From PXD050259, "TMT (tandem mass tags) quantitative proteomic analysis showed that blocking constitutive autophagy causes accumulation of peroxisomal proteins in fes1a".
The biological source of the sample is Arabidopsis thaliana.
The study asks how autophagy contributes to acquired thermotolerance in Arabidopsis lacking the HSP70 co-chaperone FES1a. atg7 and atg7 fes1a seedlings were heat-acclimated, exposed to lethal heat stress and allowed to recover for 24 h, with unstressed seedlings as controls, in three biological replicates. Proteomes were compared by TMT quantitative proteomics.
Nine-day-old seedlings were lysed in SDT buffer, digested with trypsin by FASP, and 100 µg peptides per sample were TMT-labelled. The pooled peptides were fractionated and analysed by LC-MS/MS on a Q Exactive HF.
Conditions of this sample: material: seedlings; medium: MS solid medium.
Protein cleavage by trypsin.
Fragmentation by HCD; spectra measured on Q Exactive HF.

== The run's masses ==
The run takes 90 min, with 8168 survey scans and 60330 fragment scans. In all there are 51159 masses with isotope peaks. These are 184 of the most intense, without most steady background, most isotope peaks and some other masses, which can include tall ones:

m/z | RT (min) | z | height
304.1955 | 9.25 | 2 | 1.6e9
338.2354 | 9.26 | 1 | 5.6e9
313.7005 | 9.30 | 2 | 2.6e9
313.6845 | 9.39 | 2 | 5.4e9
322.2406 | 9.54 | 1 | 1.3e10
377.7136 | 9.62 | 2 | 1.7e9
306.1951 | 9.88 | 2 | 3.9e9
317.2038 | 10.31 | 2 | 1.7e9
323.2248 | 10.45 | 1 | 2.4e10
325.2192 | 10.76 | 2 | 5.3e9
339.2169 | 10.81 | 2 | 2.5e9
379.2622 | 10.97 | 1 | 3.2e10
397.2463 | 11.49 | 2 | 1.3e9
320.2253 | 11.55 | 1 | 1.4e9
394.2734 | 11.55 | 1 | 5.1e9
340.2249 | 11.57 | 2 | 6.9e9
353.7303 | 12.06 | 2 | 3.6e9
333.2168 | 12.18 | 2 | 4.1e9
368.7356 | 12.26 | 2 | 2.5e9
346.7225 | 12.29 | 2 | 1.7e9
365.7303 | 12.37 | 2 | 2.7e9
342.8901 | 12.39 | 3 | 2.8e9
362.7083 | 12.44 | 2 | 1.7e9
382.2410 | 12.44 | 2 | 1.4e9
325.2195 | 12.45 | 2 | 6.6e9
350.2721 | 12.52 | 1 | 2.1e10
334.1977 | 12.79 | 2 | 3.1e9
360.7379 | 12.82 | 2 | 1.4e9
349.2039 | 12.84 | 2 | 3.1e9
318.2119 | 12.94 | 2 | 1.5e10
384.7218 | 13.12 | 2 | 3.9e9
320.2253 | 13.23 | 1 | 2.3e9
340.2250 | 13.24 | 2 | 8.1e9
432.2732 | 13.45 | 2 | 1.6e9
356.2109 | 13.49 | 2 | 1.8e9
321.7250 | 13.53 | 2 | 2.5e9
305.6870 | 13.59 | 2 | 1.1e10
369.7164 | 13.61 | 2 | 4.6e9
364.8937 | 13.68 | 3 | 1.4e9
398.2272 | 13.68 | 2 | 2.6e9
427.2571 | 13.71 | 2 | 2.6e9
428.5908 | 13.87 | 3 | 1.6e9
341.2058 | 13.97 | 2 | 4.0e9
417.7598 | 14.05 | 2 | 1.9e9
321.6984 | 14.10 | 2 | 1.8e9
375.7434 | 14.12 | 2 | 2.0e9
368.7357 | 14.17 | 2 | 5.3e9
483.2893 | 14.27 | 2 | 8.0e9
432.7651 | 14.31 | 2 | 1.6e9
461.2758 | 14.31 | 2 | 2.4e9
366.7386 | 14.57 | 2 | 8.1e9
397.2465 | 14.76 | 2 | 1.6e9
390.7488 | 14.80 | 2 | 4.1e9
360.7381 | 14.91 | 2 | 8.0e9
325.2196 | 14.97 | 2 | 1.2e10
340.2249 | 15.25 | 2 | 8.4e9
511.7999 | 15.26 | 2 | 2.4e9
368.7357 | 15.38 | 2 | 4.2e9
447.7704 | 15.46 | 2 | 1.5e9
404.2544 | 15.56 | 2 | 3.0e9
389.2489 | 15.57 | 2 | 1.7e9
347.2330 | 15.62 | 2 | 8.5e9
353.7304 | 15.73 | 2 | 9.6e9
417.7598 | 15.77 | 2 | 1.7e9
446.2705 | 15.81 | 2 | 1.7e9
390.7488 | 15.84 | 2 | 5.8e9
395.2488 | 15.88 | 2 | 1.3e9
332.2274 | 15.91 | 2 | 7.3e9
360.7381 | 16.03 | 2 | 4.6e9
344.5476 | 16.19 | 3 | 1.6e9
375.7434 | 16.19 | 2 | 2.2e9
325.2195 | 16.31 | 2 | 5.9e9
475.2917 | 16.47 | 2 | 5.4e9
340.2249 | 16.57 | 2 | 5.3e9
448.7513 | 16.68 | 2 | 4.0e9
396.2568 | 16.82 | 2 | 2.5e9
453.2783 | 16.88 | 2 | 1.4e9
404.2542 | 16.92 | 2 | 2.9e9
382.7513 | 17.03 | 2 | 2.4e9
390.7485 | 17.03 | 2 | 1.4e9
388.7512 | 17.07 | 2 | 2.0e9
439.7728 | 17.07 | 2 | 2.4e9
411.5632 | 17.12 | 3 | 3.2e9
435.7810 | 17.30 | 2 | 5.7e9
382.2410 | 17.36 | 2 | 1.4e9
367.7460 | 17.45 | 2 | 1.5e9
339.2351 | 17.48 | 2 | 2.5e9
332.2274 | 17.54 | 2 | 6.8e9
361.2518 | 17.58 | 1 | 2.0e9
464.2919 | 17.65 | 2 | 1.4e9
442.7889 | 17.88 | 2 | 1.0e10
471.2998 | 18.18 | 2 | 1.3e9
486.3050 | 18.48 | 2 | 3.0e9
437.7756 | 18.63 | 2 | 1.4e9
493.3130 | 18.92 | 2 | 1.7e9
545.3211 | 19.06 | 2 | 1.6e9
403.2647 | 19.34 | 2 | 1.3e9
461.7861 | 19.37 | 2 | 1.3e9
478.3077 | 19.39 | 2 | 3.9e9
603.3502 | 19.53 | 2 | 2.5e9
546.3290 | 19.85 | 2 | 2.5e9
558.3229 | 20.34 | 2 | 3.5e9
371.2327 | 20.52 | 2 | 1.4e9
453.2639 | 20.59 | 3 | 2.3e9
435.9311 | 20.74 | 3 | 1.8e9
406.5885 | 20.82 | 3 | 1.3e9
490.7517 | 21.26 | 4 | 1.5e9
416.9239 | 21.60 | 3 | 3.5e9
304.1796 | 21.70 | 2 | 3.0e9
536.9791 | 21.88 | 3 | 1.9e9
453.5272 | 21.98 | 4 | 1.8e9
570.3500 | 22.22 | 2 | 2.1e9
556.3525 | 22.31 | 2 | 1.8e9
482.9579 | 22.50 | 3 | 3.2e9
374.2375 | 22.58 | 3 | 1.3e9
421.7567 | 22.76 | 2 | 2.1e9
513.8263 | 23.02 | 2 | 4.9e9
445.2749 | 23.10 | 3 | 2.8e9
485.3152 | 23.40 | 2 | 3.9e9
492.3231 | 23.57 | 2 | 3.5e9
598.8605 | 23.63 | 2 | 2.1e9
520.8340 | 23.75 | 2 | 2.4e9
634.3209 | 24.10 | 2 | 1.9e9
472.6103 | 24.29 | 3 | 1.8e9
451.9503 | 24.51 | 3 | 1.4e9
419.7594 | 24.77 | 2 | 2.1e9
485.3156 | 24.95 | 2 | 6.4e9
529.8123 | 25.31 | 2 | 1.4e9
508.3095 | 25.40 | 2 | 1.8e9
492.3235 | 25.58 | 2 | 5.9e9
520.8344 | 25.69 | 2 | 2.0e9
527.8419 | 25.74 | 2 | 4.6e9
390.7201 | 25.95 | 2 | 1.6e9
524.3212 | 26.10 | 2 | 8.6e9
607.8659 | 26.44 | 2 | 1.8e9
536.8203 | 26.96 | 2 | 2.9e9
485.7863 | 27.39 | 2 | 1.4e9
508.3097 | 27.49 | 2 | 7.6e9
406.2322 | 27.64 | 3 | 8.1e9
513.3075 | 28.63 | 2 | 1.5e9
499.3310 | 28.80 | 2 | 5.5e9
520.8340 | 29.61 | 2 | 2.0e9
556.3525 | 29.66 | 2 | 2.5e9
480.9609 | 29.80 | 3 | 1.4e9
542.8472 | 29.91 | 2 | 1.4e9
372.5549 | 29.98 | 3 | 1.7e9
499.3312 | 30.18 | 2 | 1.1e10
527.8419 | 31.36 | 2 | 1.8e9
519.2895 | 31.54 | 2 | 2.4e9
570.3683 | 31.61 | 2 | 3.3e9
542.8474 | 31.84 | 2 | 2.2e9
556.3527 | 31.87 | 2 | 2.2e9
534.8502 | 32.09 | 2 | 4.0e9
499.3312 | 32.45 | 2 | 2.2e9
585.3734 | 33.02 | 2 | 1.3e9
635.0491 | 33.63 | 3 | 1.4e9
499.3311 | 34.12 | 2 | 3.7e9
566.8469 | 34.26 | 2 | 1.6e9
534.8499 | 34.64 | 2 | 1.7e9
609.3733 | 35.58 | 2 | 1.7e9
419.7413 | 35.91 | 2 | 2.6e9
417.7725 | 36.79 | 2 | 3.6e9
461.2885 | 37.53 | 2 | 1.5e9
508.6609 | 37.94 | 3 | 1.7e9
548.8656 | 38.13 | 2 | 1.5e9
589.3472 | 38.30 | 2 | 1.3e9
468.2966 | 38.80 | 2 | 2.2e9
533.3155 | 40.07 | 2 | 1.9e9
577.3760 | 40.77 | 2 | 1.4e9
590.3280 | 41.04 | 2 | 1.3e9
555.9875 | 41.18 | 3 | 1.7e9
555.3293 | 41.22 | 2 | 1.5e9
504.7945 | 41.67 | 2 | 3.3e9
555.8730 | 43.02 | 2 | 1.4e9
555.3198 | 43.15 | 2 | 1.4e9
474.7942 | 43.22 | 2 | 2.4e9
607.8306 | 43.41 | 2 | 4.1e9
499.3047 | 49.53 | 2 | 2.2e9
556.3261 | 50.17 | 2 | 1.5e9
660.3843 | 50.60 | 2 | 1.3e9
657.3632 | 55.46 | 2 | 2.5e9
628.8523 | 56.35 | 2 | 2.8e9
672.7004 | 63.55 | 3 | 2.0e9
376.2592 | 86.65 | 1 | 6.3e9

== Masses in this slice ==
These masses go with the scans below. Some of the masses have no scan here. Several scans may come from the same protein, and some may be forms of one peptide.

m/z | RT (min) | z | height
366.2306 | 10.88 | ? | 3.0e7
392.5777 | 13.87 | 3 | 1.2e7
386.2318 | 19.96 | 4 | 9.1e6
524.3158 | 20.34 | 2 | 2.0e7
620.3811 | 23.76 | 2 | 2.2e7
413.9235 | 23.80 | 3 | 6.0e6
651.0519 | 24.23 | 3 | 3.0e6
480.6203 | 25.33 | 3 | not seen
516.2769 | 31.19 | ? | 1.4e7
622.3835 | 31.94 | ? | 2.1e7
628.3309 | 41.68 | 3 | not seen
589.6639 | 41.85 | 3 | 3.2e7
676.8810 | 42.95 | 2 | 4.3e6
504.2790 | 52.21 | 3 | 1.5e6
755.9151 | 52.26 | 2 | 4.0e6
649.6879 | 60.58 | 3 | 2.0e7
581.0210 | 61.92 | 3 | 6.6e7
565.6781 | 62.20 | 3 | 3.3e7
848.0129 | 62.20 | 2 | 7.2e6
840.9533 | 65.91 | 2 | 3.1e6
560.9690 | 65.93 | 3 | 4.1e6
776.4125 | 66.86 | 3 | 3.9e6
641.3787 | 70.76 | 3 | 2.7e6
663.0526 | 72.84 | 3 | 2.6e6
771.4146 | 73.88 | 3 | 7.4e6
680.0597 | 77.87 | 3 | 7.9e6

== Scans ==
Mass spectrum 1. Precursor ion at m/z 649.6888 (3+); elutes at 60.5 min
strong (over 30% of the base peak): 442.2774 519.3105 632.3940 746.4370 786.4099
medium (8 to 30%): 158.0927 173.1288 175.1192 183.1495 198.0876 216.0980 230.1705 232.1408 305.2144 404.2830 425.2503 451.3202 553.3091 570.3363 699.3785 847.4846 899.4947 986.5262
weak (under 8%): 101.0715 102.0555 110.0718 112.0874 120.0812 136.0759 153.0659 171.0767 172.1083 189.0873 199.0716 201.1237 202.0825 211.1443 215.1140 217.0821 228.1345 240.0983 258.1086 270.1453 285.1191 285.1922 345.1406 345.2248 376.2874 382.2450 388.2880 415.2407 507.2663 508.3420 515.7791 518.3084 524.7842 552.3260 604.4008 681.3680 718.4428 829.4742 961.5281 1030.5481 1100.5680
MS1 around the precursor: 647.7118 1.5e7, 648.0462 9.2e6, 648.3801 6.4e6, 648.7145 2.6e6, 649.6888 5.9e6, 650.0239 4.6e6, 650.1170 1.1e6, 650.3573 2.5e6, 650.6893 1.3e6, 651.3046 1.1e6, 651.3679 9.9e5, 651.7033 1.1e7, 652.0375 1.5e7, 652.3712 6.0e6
Plausible peptides:
1. (tmtpro)-VDLNTNSLSEQPLGR (99%)
Source protein: SEC12-like protein 2 (STL2P, Q39221)
Fragment matches:
b2 519.3105
y7 786.4099
y4 442.2774
b3 632.3940
b4 746.4370
b1 404.2830
y5 570.3363
y4-NH3 425.2503
y8 899.4947
y1 175.1192
y6 699.3785
y9 986.5262
cleaved tag 305.2144
y2 232.1408
y5-NH3 553.3091
internal-NT 216.0980
internal-PL-CO 183.1495
internal-NT-H2O 198.0876
b5 847.4846
y1-NH3 158.0927
internal-SL-CO 173.1288
internal-PL 211.1443
a1 376.2874
y10 1100.5680
immonium Q 101.0715
b7-H2O 1030.5481
internal-SE 217.0821
b5-H2O 829.4742
internal-SL 201.1237
y2-NH3 215.1140
internal-NS 202.0825
a3 604.4008
a4 718.4428
immonium E 102.0555
internal-SE-CO 189.0873
y3 345.2248
y6-H2O 681.3680
internal-SE-H2O 199.0716
immonium R-NH3 112.0874
internal-EQ 258.1086
b6 961.5281
internal-SEQ 345.1406
internal-LN 228.1345
internal-EQ-H2O 240.0983

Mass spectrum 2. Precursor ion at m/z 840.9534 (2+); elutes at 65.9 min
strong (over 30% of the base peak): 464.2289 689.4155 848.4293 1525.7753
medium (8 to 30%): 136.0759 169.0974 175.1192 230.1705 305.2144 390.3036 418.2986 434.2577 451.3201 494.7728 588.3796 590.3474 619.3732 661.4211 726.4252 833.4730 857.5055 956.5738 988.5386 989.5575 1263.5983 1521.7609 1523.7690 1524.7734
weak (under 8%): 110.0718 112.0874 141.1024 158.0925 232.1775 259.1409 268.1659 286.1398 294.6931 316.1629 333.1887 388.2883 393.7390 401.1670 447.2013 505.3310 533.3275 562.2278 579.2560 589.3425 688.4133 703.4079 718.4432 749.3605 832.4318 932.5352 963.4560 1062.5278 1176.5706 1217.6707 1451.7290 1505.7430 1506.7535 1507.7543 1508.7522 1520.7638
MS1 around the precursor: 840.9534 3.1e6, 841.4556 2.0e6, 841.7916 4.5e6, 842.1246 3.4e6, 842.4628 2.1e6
Plausible peptides:
1. (tmtpro)-LSNVDVGIDMGTR (99%)
Source protein: ABC transporter F family member 4 (ABCF4, Q9M1H3)
Fragment matches:
y4 464.2289
y8 848.4293
b5 833.4730
cleaved tag 305.2144
b1 418.2986
y1 175.1192
a1 390.3036
y12 1263.5983
b3 619.3732
b7 989.5575
y7 749.3605
b2 505.3310
y9 963.4560
b4 718.4432
y4-NH3 447.2013
y5 579.2560
y1-NH3 158.0925
y5-NH3 562.2278
b9 1217.6707
y3-NH3 316.1629
b6 932.5352
y3 333.1887
y10 1062.5278
y11 1176.5706
y2-NH3 259.1409
internal-GID 286.1398
immonium R-NH3 112.0874
parent-NH3 2+ 832.4318
Looks chimeric with: (tmtpro)-EVGVPAVYTSLDPSTDHK(tmtpro) (3+), giving y1 451.3201, b2 533.3275, y2 588.3796, b3 590.3474, b4 689.4155, y3 703.4079, b6 857.5055, b7 956.5738, y6 988.5386

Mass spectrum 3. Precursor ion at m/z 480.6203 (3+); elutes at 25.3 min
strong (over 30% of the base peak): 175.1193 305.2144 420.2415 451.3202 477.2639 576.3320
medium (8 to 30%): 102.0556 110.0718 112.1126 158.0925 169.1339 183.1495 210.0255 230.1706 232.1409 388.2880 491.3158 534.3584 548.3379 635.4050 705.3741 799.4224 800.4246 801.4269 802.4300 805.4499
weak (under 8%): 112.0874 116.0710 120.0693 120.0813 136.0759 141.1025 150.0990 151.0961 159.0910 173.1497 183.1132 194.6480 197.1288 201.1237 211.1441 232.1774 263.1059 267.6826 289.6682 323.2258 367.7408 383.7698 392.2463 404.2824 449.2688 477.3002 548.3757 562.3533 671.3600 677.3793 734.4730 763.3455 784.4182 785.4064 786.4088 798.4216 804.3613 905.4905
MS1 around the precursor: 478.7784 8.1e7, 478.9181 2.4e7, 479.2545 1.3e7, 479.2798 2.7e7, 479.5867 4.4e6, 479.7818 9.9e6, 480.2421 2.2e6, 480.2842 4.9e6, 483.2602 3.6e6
Plausible peptides:
1. (tmtpro)-DRTQSPK(tmtpro) (95%)
Source protein: Cytochrome b561 and DOMON domain-containing protein At5g35735 (At5g35735, Q9FKH6)
Fragment matches:
y1 451.3202
b1 420.2415
cleaved tag 305.2144
y3 635.4050
b4 805.4499
immonium R-NH3 112.0874
a1 392.2463
y2 548.3757

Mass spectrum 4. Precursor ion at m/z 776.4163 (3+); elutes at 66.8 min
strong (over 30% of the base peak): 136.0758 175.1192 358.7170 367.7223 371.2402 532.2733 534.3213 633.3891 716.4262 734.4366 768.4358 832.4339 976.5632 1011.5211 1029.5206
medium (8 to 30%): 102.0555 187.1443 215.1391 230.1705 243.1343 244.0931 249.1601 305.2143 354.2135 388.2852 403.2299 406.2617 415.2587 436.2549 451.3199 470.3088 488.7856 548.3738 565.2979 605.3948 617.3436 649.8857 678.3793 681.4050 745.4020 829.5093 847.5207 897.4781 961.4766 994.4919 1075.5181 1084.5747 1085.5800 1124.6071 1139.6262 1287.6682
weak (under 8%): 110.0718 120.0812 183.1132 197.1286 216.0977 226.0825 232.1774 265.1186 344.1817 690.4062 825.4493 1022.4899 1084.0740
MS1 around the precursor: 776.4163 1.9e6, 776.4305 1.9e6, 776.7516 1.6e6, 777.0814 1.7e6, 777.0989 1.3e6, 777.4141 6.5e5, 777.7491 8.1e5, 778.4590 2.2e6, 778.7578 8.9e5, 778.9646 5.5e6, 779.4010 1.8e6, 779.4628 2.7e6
Plausible peptides:
1. (tmtpro)-TQVTIEYINESGAM(ox)VPVR (99%)
Source protein: S-adenosylmethionine synthase 4 (METK4, Q9LUT2)
Fragment matches:
immonium Y 136.0758
b6 976.5632
b4 734.4366
y1 175.1192
y10-CH4SO 1011.5211
b4-H2O 716.4262
b3 633.3891
b2 534.3213
y8-CH4SO 768.4358
y3 371.2402
y8 832.4339
b5 847.5207
y7-CH4SO 681.4050
y10 1075.5181
cleaved tag 305.2143
b7 1139.6262
y3-NH3 354.2135
y9-CH4SO 897.4781
y7 745.4020
y11-CH4SO 1124.6071
b1 406.2617
internal-IE 243.1343
internal-NE 244.0931
y4 470.3088
internal-TI 215.1391
y9 961.4766
immonium E 102.0555
internal-TI-CO 187.1443
b5-H2O 829.5093
y12-CH4SO 1287.6682
y5 617.3436
a3 605.3948
internal-VP 197.1286
internal-SGA 216.0977
internal-TIE 344.1817
internal-NE-H2O 226.0825

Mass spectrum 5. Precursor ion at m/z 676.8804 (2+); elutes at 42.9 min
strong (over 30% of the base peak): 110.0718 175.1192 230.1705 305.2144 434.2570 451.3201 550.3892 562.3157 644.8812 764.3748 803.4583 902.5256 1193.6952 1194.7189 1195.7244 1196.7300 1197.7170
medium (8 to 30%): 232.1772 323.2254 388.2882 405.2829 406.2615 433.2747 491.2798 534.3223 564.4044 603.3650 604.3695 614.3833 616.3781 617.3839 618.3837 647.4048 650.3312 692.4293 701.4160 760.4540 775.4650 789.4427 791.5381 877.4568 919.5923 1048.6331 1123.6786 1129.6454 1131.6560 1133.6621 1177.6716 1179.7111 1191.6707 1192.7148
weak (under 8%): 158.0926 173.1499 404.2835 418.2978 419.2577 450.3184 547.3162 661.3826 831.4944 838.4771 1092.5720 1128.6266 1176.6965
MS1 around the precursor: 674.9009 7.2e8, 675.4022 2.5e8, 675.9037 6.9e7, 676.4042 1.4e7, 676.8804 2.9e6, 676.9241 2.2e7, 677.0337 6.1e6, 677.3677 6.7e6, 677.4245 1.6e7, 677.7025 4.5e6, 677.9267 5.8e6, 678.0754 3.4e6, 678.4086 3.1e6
Plausible peptides:
1. (tmtpro)-NIEVAVM(ox)TR (90%)
Source protein: Proteasome subunit alpha type-7-B (PAD2, O24616) (or a close relative)
Fragment matches:
cleaved tag 305.2144
y1 175.1192
parent-CH4SO 2+ 644.8812
b4 760.4540
b5 831.4944
y1-NH3 158.0926
b1 419.2577
b3 661.3826

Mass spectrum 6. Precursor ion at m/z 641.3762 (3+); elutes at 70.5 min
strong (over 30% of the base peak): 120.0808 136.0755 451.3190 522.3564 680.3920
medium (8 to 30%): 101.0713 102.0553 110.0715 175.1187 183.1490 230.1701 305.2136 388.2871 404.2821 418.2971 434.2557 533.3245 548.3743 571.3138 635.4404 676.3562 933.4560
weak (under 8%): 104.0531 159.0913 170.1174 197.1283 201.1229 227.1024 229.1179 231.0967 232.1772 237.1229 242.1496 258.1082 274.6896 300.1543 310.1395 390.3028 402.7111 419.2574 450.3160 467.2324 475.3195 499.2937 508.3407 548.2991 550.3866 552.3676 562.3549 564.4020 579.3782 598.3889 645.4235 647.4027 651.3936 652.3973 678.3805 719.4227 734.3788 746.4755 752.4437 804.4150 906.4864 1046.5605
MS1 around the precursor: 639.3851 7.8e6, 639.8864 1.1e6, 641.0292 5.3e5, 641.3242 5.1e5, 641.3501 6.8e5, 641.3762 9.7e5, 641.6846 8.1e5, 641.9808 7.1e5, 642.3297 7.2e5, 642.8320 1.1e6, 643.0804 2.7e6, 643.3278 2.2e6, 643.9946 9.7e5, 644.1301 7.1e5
Plausible peptides:
1. (tmtpro)-NEQQELLQLAK(tmtpro) (99%)
Source protein: Protein kinase superfamily protein (At4g24810, F4JRQ4)
Fragment matches:
y1 451.3190
y2 522.3564
cleaved tag 305.2136
immonium E 102.0553
b5 933.4560
b3 676.3562
immonium Q 101.0713
y3 635.4404
b2 548.2991
b1 419.2574
b4 804.4150
y4-NH3 746.4755
y10 2+ 752.4437

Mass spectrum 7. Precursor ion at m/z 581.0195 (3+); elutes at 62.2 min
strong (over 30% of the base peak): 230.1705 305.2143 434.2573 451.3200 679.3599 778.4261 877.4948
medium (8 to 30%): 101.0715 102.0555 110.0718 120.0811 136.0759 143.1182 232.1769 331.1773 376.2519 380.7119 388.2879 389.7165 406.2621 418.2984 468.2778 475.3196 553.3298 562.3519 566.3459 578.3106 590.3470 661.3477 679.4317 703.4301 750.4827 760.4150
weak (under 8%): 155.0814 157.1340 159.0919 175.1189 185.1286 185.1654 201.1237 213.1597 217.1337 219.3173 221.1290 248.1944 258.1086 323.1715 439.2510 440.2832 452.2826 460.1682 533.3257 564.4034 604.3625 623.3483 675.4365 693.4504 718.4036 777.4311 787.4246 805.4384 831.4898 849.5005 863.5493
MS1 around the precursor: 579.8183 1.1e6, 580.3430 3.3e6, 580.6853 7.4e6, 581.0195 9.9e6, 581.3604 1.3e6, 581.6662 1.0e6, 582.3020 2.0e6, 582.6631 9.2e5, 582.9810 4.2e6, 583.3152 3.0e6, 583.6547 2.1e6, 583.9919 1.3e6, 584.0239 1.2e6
Plausible peptides:
1. (tmtpro)-GTDTVVLAVEK(tmtpro) at M+1 (98%)
Source protein: Proteasome subunit alpha type-7-B (PAD2, O24616) (or a close relative)
Fragment matches:
b5 778.4261
y1 451.3200
b4 679.3599
b6 877.4948
cleaved tag 305.2143
b4-H2O 661.3477
y3 679.4317
b3 578.3106
y2-H2O 562.3519
b5-H2O 760.4150
immonium E 102.0555
internal-VL 213.1597
internal-LA 185.1286
internal-LA-CO 157.1340
internal-TV 201.1237
y5 863.5493
a6 849.5005
internal-VL-CO 185.1654

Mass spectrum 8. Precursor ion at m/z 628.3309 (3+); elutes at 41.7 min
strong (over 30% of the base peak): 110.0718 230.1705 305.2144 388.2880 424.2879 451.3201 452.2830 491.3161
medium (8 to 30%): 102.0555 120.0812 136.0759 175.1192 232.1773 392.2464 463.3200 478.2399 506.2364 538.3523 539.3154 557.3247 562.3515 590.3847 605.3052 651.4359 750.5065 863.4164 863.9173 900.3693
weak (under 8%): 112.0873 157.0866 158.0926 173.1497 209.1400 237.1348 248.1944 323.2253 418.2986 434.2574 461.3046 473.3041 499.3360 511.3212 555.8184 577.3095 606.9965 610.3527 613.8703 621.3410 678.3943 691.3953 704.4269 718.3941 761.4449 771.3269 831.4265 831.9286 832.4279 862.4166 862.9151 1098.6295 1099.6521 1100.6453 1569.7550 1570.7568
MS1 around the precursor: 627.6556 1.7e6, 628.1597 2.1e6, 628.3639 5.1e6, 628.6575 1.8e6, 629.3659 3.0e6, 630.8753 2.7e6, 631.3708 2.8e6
Plausible peptides:
1. (tmtpro)-EK(tmtpro)DEMFASC(cam)R at M+2 (55%)
Source protein: SEC12-like protein 2 (STL2P, Q39221), if the peptide is right
Fragment matches:
cleaved tag 305.2144
y1 175.1192
immonium E 102.0555
y7 900.3693
immonium F 120.0812
y1-NH3 158.0926
b1 434.2574
immonium R-NH3 112.0873
b4 2+ 555.8184
y6 771.3269
b5 2+ 621.3410

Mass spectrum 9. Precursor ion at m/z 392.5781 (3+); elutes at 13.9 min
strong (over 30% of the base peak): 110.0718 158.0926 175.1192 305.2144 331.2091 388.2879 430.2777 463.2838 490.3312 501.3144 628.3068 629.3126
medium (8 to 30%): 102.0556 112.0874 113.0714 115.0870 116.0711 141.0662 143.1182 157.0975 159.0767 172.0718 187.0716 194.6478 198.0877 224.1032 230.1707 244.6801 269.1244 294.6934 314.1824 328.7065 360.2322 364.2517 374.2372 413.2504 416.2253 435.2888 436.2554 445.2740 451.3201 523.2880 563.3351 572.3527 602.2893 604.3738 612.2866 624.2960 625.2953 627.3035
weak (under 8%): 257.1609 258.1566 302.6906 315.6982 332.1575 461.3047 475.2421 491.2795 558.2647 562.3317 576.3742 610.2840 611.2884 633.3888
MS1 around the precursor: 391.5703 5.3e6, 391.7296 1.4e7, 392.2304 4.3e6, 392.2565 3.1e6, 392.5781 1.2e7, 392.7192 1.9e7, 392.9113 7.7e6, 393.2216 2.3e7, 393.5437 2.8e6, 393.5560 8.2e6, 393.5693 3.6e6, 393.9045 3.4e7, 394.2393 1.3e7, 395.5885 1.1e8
Plausible peptides:
1. K(tmtpro)GNAAVGVR (90%)
Source protein: Proteasome subunit alpha type-7-B (PAD2, O24616) (or a close relative)
Fragment matches:
cleaved tag 305.2144
y1 175.1192
y4 430.2777
y3 331.2091
b2 490.3312
y5 501.3144
y1-NH3 158.0926
immonium R-NH3 112.0874
b3 604.3738
y3-NH3 314.1824
y6 572.3527
y4-NH3 413.2504
y2-NH3 257.1609
a3 576.3742
b3 2+ 302.6906

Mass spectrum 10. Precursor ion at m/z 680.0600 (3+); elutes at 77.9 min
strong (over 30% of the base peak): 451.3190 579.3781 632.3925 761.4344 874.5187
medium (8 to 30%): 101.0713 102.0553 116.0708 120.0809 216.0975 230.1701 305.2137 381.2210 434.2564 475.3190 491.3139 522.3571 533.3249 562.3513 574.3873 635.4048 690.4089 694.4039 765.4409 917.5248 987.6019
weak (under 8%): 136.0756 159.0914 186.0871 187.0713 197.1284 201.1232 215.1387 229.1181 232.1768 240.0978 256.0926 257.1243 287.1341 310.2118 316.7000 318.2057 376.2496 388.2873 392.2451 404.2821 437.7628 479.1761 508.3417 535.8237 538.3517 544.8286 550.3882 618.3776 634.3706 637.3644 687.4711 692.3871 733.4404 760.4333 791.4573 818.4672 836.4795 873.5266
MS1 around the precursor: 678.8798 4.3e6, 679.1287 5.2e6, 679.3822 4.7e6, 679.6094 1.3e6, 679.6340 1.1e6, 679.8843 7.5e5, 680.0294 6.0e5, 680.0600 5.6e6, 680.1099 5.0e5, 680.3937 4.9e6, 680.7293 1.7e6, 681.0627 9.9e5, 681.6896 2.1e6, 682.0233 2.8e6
Plausible peptides:
1. (tmtpro)-EVVELLTNAADGAK(tmtpro) (99%)
Source protein: Trafficking protein particle complex II-specific subunit 120 homolog (TRS120, Q9FY61)
Fragment matches:
b4 761.4344
y1 451.3190
b5 874.5187
y3 579.3781
b3 632.3925
b2 533.3249
y4 694.4039
y5 765.4409
b1 434.2564
cleaved tag 305.2137
immonium E 102.0553
y3-NH3 562.3513
y2 522.3571
internal-TN 216.0975
b6 987.6019
internal-NA 186.0871
internal-TNA 287.1341
internal-LT 215.1387
internal-LT-H2O 197.1284
y6 836.4795
y6-H2O 818.4672
internal-NAA 257.1243
internal-AD 187.0713
internal-VE 229.1181
a4 733.4404
internal-VE-CO 201.1232

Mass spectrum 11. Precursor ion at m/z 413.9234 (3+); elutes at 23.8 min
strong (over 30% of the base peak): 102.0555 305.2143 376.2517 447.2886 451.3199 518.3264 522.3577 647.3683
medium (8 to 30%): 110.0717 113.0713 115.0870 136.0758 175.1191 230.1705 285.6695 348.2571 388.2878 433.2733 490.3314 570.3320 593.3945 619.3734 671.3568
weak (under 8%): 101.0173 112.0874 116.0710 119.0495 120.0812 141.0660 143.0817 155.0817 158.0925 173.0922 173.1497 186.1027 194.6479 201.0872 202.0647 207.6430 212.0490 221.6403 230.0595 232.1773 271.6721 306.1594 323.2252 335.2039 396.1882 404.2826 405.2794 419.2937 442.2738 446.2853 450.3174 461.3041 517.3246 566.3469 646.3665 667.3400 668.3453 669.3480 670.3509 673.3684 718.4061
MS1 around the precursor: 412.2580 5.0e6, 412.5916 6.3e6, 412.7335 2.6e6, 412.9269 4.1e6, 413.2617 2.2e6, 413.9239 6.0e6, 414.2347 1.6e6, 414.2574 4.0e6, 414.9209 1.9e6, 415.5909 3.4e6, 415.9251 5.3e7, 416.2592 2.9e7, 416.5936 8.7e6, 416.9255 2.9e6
Plausible peptides:
1. (tmtpro)-AAAEAAK(tmtpro) (99%)
Source protein: Proteasome subunit alpha type-7-B (PAD2, O24616) (or a close relative)
Fragment matches:
y1 451.3199
b2 447.2886
b3 518.3264
cleaved tag 305.2143
b4 647.3683
immonium E 102.0555
b1 376.2517
y2 522.3577
internal-AA-CO 115.0870
y3 593.3945
a4 619.3734
a1 348.2571
a3 490.3314
internal-AE 201.0872
a2 419.2937
internal-AA 143.0817
b5 718.4061
internal-AE-CO 173.0922

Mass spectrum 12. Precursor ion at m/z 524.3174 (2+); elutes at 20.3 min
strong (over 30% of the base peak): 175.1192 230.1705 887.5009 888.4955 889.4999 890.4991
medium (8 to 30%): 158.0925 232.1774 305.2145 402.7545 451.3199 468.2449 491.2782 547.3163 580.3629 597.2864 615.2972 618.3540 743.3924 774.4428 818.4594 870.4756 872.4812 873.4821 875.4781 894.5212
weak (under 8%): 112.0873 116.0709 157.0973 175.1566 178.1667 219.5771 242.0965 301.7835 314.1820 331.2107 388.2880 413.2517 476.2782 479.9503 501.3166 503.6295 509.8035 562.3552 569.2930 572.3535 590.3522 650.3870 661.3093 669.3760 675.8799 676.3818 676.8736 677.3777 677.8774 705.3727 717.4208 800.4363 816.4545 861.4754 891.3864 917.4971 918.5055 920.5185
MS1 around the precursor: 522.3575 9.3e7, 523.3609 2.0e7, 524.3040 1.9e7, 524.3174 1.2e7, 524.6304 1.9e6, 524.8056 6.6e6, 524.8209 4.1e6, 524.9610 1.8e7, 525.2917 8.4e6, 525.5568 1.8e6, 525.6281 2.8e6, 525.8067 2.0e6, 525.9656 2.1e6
Against scan 9, the neutral mass is about 128.09 Da lighter. Shared peaks include that scan's y1, y3, y5 and y6. Shifted by that mass: scan 9's b3 to 476.2782 (b2 here).
Plausible peptides:
1. (tmtpro)-GNAAVGVR (99%)
Source protein: Proteasome subunit alpha type-7-B (PAD2, O24616) (or a close relative)
Fragment matches:
y1 175.1192
b4 618.3540
cleaved tag 305.2145
b3 547.3163
y1-NH3 158.0925
b6 774.4428
b2 476.2782
immonium R-NH3 112.0873
y3-NH3 314.1820
b5 717.4208
y3 331.2107
y6 572.3535
y4-NH3 413.2517
y5 501.3166
y7-NH3 669.3760

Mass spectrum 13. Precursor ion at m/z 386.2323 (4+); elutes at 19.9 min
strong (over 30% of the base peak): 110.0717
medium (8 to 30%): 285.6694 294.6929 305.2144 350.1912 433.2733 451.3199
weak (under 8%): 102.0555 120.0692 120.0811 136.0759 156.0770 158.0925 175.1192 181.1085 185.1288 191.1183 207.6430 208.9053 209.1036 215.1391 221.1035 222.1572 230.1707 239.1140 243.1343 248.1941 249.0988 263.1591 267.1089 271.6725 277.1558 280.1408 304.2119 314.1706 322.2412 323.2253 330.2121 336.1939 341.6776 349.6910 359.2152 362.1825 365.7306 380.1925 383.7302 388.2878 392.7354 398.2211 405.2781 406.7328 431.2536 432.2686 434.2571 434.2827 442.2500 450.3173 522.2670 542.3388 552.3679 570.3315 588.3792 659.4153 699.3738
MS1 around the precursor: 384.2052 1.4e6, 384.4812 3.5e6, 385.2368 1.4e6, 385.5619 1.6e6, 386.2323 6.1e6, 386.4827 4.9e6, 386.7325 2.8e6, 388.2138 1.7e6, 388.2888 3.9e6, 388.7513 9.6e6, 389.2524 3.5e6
Plausible peptides:
1. (tmtpro)-QHELAAHK(tmtpro) (99%)
Source protein: Protein kinase superfamily protein (At4g24810, F4JRQ4)
Fragment matches:
immonium H 110.0717
b1 433.2733
y1 451.3199
b3 2+ 350.1912
cleaved tag 305.2144
b2 2+ 285.6694
y2 2+ 294.6929
b4 2+ 406.7328
a1 405.2781
b2 570.3315
immonium E 102.0555
b5 2+ 442.2500
y2 588.3792
internal-EL-CO 215.1391
internal-HE 267.1089
internal-AH 209.1036
b2-NH3 2+ 277.1558
internal-HE-H2O 249.0988
b3-NH3 2+ 341.6776
internal-AH-CO 181.1085
internal-EL 243.1343
y3 2+ 330.2121
internal-HEL-H2O 362.1825
b3 699.3738
internal-HE-CO 239.1140
y4 2+ 365.7306
internal-LA 185.1288
internal-AAH 280.1408
internal-ELA 314.1706
b4-NH3 2+ 398.2211
y3 659.4153
a2 542.3388
internal-HEL 380.1925

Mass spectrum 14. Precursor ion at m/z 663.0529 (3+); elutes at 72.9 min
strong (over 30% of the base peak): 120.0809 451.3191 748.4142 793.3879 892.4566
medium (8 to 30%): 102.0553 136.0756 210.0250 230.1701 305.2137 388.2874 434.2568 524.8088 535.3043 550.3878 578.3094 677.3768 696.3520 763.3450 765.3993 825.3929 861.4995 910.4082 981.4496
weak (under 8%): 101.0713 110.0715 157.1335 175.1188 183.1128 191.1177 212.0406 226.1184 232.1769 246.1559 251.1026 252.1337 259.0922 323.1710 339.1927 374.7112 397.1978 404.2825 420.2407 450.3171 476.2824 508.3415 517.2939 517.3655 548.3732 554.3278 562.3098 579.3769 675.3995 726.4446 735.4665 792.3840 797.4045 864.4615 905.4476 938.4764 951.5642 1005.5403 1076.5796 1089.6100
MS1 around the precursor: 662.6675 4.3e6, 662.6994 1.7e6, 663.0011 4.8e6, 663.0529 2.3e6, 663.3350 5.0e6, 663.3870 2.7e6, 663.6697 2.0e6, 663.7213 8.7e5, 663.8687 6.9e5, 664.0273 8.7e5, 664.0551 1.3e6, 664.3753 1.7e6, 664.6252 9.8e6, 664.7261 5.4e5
Plausible peptides:
1. (tmtpro)-GSEVALLDYGQVK(tmtpro) (99%)
Source protein: Protein kinase superfamily protein (At4g24810, F4JRQ4)
Fragment matches:
y1 451.3191
b5 748.4142
immonium E 102.0553
immonium Y 136.0756
b4 677.3768
cleaved tag 305.2137
b3 578.3094
y2 550.3878
b6 861.4995
y4 735.4665
immonium Q 101.0713
b8 1089.6100
Looks chimeric with: (tmtpro)-DFEELPPGAFQK(tmtpro) (3+), giving y2 579.3769, b3 696.3520, y3 726.4446, b4 825.3929, b5 938.4764

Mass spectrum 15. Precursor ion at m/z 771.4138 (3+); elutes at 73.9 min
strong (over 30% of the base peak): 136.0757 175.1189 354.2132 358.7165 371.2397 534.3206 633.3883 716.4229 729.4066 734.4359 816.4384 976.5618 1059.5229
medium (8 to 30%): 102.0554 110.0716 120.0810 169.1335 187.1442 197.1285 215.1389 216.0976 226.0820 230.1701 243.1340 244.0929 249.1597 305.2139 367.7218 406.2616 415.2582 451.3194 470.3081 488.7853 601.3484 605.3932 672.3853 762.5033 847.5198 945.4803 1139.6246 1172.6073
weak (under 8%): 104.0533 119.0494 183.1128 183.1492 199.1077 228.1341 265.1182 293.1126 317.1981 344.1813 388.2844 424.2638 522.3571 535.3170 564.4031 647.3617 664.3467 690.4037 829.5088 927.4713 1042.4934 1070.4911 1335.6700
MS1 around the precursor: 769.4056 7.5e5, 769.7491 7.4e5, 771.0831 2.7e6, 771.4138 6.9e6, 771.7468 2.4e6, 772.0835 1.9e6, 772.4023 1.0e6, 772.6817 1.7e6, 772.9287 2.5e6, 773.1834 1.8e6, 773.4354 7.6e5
Plausible peptides:
1. (tmtpro)-TQVTIEYINESGAMVPVR at M+1 (99%)
Source protein: S-adenosylmethionine synthase 4 (METK4, Q9LUT2)
Fragment matches:
immonium Y 136.0757
y3 371.2397
b4 734.4359
b6 976.5618
b3 633.3883
b2 534.3206
y8 816.4384
b4-H2O 716.4229
y1 175.1189
y10 1059.5229
y3-NH3 354.2132
y7 729.4066
b5 847.5198
y4 470.3081
y9 945.4803
b1 406.2616
internal-VP-CO 169.1335
b7 1139.6246
internal-NE 244.0929
internal-VP 197.1285
y5 601.3484
immonium E 102.0554
cleaved tag 305.2139
internal-IE 243.1340
internal-TI-CO 187.1442
internal-TI 215.1389
internal-SGA 216.0976
y11 1172.6073
y6 672.3853
a3 605.3932
internal-NE-H2O 226.0820
b5-H2O 829.5088
internal-QV 228.1341
internal-TIE 344.1813
internal-EY-CO 265.1182
y10-NH3 1042.4934
y12 1335.6700
internal-EY 293.1126
immonium M 104.0533
y9-H2O 927.4713

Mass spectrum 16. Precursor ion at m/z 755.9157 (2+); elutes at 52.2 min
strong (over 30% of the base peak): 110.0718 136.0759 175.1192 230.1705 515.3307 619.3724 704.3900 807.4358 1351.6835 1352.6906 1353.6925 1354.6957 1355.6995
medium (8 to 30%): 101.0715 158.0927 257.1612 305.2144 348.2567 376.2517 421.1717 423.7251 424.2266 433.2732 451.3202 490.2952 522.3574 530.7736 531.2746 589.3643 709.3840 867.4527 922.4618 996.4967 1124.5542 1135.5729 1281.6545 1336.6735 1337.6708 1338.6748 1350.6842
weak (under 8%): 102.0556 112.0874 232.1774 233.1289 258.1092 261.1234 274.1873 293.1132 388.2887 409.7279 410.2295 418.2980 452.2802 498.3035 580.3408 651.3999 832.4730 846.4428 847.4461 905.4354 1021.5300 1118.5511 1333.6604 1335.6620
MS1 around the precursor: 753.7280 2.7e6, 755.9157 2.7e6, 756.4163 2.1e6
Plausible peptides:
1. (tmtpro)-ANVDYEQIVR (99%)
Source protein: S-adenosylmethionine synthase 4 (METK4, Q9LUT2)
Fragment matches:
y6 807.4358
y1 175.1192
b4 704.3900
immonium Y 136.0759
y4 515.3307
cleaved tag 305.2144
b1 376.2517
b6 996.4967
b2 490.2952
b5 867.4527
b7 1124.5542
internal-YEQ 421.1717
y9 1135.5729
a1 348.2567
immonium Q 101.0715
y1-NH3 158.0927
y2-NH3 257.1612
b3 589.3643
y7 922.4618
y2 274.1873
immonium E 102.0556
y8 1021.5300
y4-NH3 498.3035
y7-NH3 905.4354
immonium R-NH3 112.0874
y9-NH3 1118.5511

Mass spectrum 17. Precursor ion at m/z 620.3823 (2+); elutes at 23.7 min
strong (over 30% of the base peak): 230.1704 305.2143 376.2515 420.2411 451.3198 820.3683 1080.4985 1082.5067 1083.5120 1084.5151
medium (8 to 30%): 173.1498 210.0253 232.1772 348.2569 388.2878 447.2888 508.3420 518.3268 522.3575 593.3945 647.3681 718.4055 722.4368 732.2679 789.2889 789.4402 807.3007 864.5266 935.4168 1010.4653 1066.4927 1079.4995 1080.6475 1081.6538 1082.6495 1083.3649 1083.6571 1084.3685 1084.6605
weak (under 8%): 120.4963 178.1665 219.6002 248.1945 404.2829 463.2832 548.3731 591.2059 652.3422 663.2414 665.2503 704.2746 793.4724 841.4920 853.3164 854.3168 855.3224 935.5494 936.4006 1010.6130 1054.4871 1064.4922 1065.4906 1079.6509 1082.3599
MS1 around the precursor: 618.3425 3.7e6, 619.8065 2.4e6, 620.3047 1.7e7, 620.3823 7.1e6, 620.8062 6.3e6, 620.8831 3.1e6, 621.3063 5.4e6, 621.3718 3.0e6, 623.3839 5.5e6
Same neutral mass as scan 11, in a different charge state and at about the same time. Recurring here: that scan's b1, b2, b3, b4, b5, y1, y2 and y3.
Plausible peptides:
1. (tmtpro)-AAAEAAK(tmtpro) (99%)
Source protein: Proteasome subunit alpha type-7-B (PAD2, O24616) (or a close relative)
Fragment matches:
cleaved tag 305.2143
y1 451.3198
b1 376.2515
b4 647.3681
b5 718.4055
b2 447.2888
y2 522.3575
b3 518.3268
y3 593.3945
a1 348.2569
b6 789.4402
y4 722.4368
y5 793.4724

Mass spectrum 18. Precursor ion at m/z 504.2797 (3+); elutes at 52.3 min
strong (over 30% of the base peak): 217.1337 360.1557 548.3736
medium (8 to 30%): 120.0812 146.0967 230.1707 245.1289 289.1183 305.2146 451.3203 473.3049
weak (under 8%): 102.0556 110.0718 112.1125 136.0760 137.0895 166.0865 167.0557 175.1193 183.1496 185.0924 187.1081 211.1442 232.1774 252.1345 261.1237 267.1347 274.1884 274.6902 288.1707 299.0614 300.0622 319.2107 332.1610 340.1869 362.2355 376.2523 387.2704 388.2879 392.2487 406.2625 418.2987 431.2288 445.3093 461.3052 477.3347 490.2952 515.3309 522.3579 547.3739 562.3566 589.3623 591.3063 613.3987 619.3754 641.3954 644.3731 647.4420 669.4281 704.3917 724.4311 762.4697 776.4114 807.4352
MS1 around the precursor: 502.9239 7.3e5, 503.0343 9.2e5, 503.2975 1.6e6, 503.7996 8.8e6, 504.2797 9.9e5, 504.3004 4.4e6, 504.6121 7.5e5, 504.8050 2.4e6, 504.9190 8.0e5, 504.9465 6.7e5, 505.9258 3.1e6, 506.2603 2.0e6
Same neutral mass as scan 16, in a different charge state and at about the same time. The peaks in common include that scan's b1, b2, b3, b4, y1, y2, y4 and y6.
Plausible peptides:
1. (tmtpro)-ANVDYEQIVR (90%)
Source protein: S-adenosylmethionine synthase 4 (METK4, Q9LUT2)
Fragment matches:
cleaved tag 305.2146
immonium Y 136.0760
b2 490.2952
y1 175.1193
b1 376.2523
b4 704.3917
y4 515.3309
y5 644.3731
y6 807.4352
immonium E 102.0556
y2 274.1884
y3 387.2704
b3 589.3623

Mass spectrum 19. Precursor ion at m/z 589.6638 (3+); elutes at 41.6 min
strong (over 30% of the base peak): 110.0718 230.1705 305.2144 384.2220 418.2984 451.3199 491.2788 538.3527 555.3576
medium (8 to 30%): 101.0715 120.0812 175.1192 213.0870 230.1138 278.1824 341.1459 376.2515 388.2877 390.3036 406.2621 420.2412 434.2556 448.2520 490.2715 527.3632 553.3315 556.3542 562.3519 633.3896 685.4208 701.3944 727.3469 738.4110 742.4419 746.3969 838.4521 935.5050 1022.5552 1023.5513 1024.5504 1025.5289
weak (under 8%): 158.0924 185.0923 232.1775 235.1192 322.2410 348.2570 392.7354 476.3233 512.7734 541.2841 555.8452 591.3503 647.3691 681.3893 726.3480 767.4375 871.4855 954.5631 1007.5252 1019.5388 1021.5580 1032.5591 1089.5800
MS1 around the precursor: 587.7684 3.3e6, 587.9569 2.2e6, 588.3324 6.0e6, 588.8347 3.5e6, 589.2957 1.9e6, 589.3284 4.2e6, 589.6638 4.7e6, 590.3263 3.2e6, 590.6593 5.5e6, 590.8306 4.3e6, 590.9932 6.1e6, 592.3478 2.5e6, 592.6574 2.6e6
Plausible peptides:
1. (tmtpro)-LHPDQEGFSK(tmtpro) at M+1 (99%)
Source protein: ABC transporter F family member 4 (ABCF4, Q9M1H3)
Fragment matches:
b1 418.2984
y1 451.3199
b2 555.3576
immonium H 110.0718
y2 538.3527
b4 2+ 384.2220
cleaved tag 305.2144
a2 527.3632
immonium F 120.0812
internal-PD 213.0870
y4 742.4419
a1 390.3036
internal-PDQ 341.1459
immonium Q 101.0715
b5 2+ 448.2520
b2 2+ 278.1824
y3 685.4208
y5 871.4855
b7 2+ 541.2841
internal-PD-CO 185.0923
b4 767.4375
internal-HP 235.1192
b6 2+ 512.7734

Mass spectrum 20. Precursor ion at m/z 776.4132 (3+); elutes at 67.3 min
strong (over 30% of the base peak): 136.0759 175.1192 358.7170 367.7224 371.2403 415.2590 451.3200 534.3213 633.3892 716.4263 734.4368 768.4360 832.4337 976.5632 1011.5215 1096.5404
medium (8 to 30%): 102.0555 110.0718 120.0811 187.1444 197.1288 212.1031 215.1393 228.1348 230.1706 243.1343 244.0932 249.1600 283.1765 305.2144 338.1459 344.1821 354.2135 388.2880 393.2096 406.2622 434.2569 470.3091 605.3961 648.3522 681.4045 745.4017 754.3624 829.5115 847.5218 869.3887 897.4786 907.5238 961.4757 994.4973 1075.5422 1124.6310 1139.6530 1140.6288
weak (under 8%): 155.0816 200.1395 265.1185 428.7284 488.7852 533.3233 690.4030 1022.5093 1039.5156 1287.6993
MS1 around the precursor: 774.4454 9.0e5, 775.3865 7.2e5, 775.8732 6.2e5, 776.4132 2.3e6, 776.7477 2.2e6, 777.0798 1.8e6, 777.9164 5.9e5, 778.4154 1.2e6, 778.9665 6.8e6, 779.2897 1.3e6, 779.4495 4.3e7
Same precursor as scan 4. The peaks in common include scan 4's b5, b6, y1, y3, y4, y7, y8 and y9.
Plausible peptides:
1. (tmtpro)-TQVTIEYINESGAM(ox)VPVR (99%)
Source protein: S-adenosylmethionine synthase 4 (METK4, Q9LUT2)
Fragment matches:
immonium Y 136.0759
b6 976.5632
b4 734.4368
b3 633.3892
b4-H2O 716.4263
y10-CH4SO 1011.5215
b2 534.3213
y3 371.2403
y8-CH4SO 768.4360
y1 175.1192
y8 832.4337
y7-CH4SO 681.4045
b5 847.5218
y7 745.4017
cleaved tag 305.2144
y9-CH4SO 897.4786
y3-NH3 354.2135
b1 406.2622
internal-IE 243.1343
y9 961.4757
y4 470.3091
internal-TI-CO 187.1444
immonium E 102.0555
internal-NE 244.0932
internal-TI 215.1393
b5-H2O 829.5115
internal-QV 228.1348
a3 605.3961
internal-TIE 344.1821
internal-VP 197.1288
internal-QV-CO 200.1395

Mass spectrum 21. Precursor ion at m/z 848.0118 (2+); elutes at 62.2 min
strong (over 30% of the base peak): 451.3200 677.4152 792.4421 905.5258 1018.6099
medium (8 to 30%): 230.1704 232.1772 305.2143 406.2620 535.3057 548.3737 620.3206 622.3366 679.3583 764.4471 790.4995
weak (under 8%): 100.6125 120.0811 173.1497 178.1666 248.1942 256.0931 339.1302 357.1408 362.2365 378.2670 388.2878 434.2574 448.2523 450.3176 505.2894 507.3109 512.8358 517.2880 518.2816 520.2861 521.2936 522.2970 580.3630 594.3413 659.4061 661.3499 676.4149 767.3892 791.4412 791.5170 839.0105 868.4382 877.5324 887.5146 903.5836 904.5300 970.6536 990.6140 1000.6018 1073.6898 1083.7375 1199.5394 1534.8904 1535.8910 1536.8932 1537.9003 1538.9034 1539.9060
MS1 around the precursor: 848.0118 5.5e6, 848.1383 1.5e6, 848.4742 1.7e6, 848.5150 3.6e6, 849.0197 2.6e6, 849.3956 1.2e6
Plausible peptides:
1. (tmtpro)-TESGILLPEK(tmtpro) (99%)
Source protein: 10 kDa chaperonin, mitochondrial (CPN10, P34893)
Fragment matches:
y3 677.4152
b6 905.5258
b5 792.4421
b7 1018.6099
y1 451.3200
b4 679.3583
y4 790.4995
a5 764.4471
cleaved tag 305.2143
b1 406.2620
b2 535.3057
b3 622.3366
y5 903.5836
a6 877.5324
a7 990.6140
y2 580.3630
a1 378.2670
b6-H2O 887.5146
a2 507.3109
y3-H2O 659.4061
b4-H2O 661.3499
a3 594.3413
y7 1073.6898
b7-H2O 1000.6018
parent-H2O 2+ 839.0105
Looks chimeric with: (tmtpro)-EADFTTDDM(ox)ILSK(tmtpro)K(tmtpro) (3+), giving b3 620.3206, b4 767.3892, b5 868.4382, y3 970.6536, y4 1083.7375, b8 1199.5394

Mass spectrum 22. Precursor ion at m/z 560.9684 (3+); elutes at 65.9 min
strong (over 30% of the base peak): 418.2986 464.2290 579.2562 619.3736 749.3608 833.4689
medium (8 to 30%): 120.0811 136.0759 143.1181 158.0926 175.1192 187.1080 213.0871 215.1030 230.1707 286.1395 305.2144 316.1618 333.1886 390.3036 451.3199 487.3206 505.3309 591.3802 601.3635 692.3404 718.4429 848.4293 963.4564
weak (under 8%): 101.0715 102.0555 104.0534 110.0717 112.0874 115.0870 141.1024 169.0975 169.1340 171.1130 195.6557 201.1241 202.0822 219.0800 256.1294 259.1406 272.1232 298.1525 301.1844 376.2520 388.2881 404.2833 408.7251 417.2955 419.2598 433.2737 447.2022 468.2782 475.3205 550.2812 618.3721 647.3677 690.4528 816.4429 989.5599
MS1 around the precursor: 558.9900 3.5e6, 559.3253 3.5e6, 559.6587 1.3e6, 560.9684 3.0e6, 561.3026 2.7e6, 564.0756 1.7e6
Same neutral mass as scan 2, at another charge and at about the same time. Recurring here: scan 2's b7, y1, y3, y4, y5, y7, y8 and y9.
Plausible peptides:
1. (tmtpro)-LSNVDVGIDMGTR (99%)
Source protein: ABC transporter F family member 4 (ABCF4, Q9M1H3)
Fragment matches:
b3 619.3736
y7 749.3608
y4 464.2290
b1 418.2986
b5 833.4689
y5 579.2562
b2 505.3309
y1 175.1192
cleaved tag 305.2144
y8 848.4293
y9 963.4564
internal-VD-CO 187.1080
b2-H2O 487.3206
a3 591.3802
internal-GI-CO 143.1181
y1-NH3 158.0926
y6 692.3404
y3-NH3 316.1618
internal-VD 215.1030
a1 390.3036
b3-H2O 601.3635
internal-GID 286.1395
y3 333.1886
b4 718.4429
internal-GI 171.1130
y4-NH3 447.2022
y2-NH3 259.1406
b5-NH3 816.4429
immonium R-NH3 112.0874
b7 989.5599
immonium M 104.0534
internal-DVG 272.1232
internal-SN 202.0822

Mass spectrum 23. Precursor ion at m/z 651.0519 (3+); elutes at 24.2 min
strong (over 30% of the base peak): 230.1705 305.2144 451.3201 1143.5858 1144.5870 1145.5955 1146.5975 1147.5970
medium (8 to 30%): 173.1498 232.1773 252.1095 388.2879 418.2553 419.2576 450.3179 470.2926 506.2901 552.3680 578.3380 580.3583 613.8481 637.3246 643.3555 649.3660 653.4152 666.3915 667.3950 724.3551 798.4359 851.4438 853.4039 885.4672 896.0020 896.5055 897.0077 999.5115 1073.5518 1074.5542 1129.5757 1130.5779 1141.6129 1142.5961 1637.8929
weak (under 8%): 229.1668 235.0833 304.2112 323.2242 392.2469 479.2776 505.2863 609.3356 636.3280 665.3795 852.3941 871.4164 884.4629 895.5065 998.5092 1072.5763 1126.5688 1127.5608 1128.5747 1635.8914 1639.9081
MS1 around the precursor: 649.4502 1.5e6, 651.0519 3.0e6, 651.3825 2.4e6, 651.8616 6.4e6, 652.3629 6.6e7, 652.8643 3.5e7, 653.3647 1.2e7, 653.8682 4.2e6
Plausible peptides:
1. (tmtpro)-K(tmtpro)SDESAATTK(tmtpro) at M+1 (90%)
Source protein: ABC transporter F family member 4 (ABCF4, Q9M1H3)
Fragment matches:
y1 451.3201
cleaved tag 305.2144
y7 2+ 506.2901
b3 2+ 470.2926
y2 552.3680
y3 653.4152
b6 2+ 613.8481
b7 2+ 649.3660

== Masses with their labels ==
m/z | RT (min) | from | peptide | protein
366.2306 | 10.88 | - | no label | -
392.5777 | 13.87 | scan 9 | K(tmtpro)GNAAVGVR | PAD2 (or a close relative)
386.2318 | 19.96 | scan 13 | (tmtpro)-QHELAAHK(tmtpro) | Protein kinase superfamily protein (F4JRQ4)
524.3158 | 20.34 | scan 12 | (tmtpro)-GNAAVGVR | PAD2 (or a close relative)
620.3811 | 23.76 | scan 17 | (tmtpro)-AAAEAAK(tmtpro) | PAD2 (or a close relative)
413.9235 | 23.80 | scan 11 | (tmtpro)-AAAEAAK(tmtpro) | PAD2 (or a close relative)
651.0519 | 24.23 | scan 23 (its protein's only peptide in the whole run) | (tmtpro)-K(tmtpro)SDESAATTK(tmtpro) at M+1 | ABCF4 (rests on one peptide)
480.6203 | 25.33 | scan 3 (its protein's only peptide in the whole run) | (tmtpro)-DRTQSPK(tmtpro) | At5g35735 (rests on one peptide)
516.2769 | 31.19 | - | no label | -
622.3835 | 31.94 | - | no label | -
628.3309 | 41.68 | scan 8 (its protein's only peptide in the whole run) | (tmtpro)-EK(tmtpro)DEMFASC(cam)R at M+2 (uncertain) | STL2P, if the peptide is right (rests on one peptide)
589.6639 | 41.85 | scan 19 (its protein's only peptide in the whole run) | (tmtpro)-LHPDQEGFSK(tmtpro) at M+1 | ABCF4 (rests on one peptide)
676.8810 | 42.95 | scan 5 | (tmtpro)-NIEVAVM(ox)TR | PAD2 (or a close relative)
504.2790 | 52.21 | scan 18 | (tmtpro)-ANVDYEQIVR | METK4
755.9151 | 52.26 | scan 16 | (tmtpro)-ANVDYEQIVR | METK4
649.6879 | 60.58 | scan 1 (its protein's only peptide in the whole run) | (tmtpro)-VDLNTNSLSEQPLGR | STL2P (rests on one peptide)
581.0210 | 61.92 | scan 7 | (tmtpro)-GTDTVVLAVEK(tmtpro) at M+1 | PAD2 (or a close relative)
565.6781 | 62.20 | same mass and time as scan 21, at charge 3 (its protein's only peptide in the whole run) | (tmtpro)-TESGILLPEK(tmtpro) | CPN10 (rests on one peptide)
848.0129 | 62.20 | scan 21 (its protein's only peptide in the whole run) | (tmtpro)-TESGILLPEK(tmtpro) | CPN10 (rests on one peptide)
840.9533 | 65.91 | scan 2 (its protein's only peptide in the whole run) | (tmtpro)-LSNVDVGIDMGTR | ABCF4 (rests on one peptide)
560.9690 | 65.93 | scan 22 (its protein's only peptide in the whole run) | (tmtpro)-LSNVDVGIDMGTR | ABCF4 (rests on one peptide)
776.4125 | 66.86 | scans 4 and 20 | (tmtpro)-TQVTIEYINESGAM(ox)VPVR | METK4
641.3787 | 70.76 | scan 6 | (tmtpro)-NEQQELLQLAK(tmtpro) | Protein kinase superfamily protein (F4JRQ4)
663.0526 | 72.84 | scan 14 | (tmtpro)-GSEVALLDYGQVK(tmtpro) | Protein kinase superfamily protein (F4JRQ4)
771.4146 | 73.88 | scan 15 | (tmtpro)-TQVTIEYINESGAMVPVR at M+1 | METK4
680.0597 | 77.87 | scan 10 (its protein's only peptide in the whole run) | (tmtpro)-EVVELLTNAADGAK(tmtpro) | TRS120 (rests on one peptide)

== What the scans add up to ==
- Scans 2, 19, 22 and 23: 3 peptides of ABC transporter F family member 4 (ABCF4, Q9M1H3). These scans cover residues 5-14, 513-525 and 586-595 of its 723 residues.
- Scans 4, 15, 16, 18 and 20: 2 peptides of S-adenosylmethionine synthase 4 (METK4, Q9LUT2). These scans cover residues 61-70 and 170-187 of its 393 residues.
- Scans 5, 7, 9, 11, 12 and 17: 5 peptides of Proteasome subunit alpha type-7-B (PAD2, O24616). These scans cover residues 29-48, 204-212 and 237-243 of its 250 residues. Each could also come from a close relative.
- Scans 6, 13 and 14: 3 peptides of Protein kinase superfamily protein (At4g24810, F4JRQ4). These scans cover residues 60-67, 318-330 and 372-382 of its 481 residues.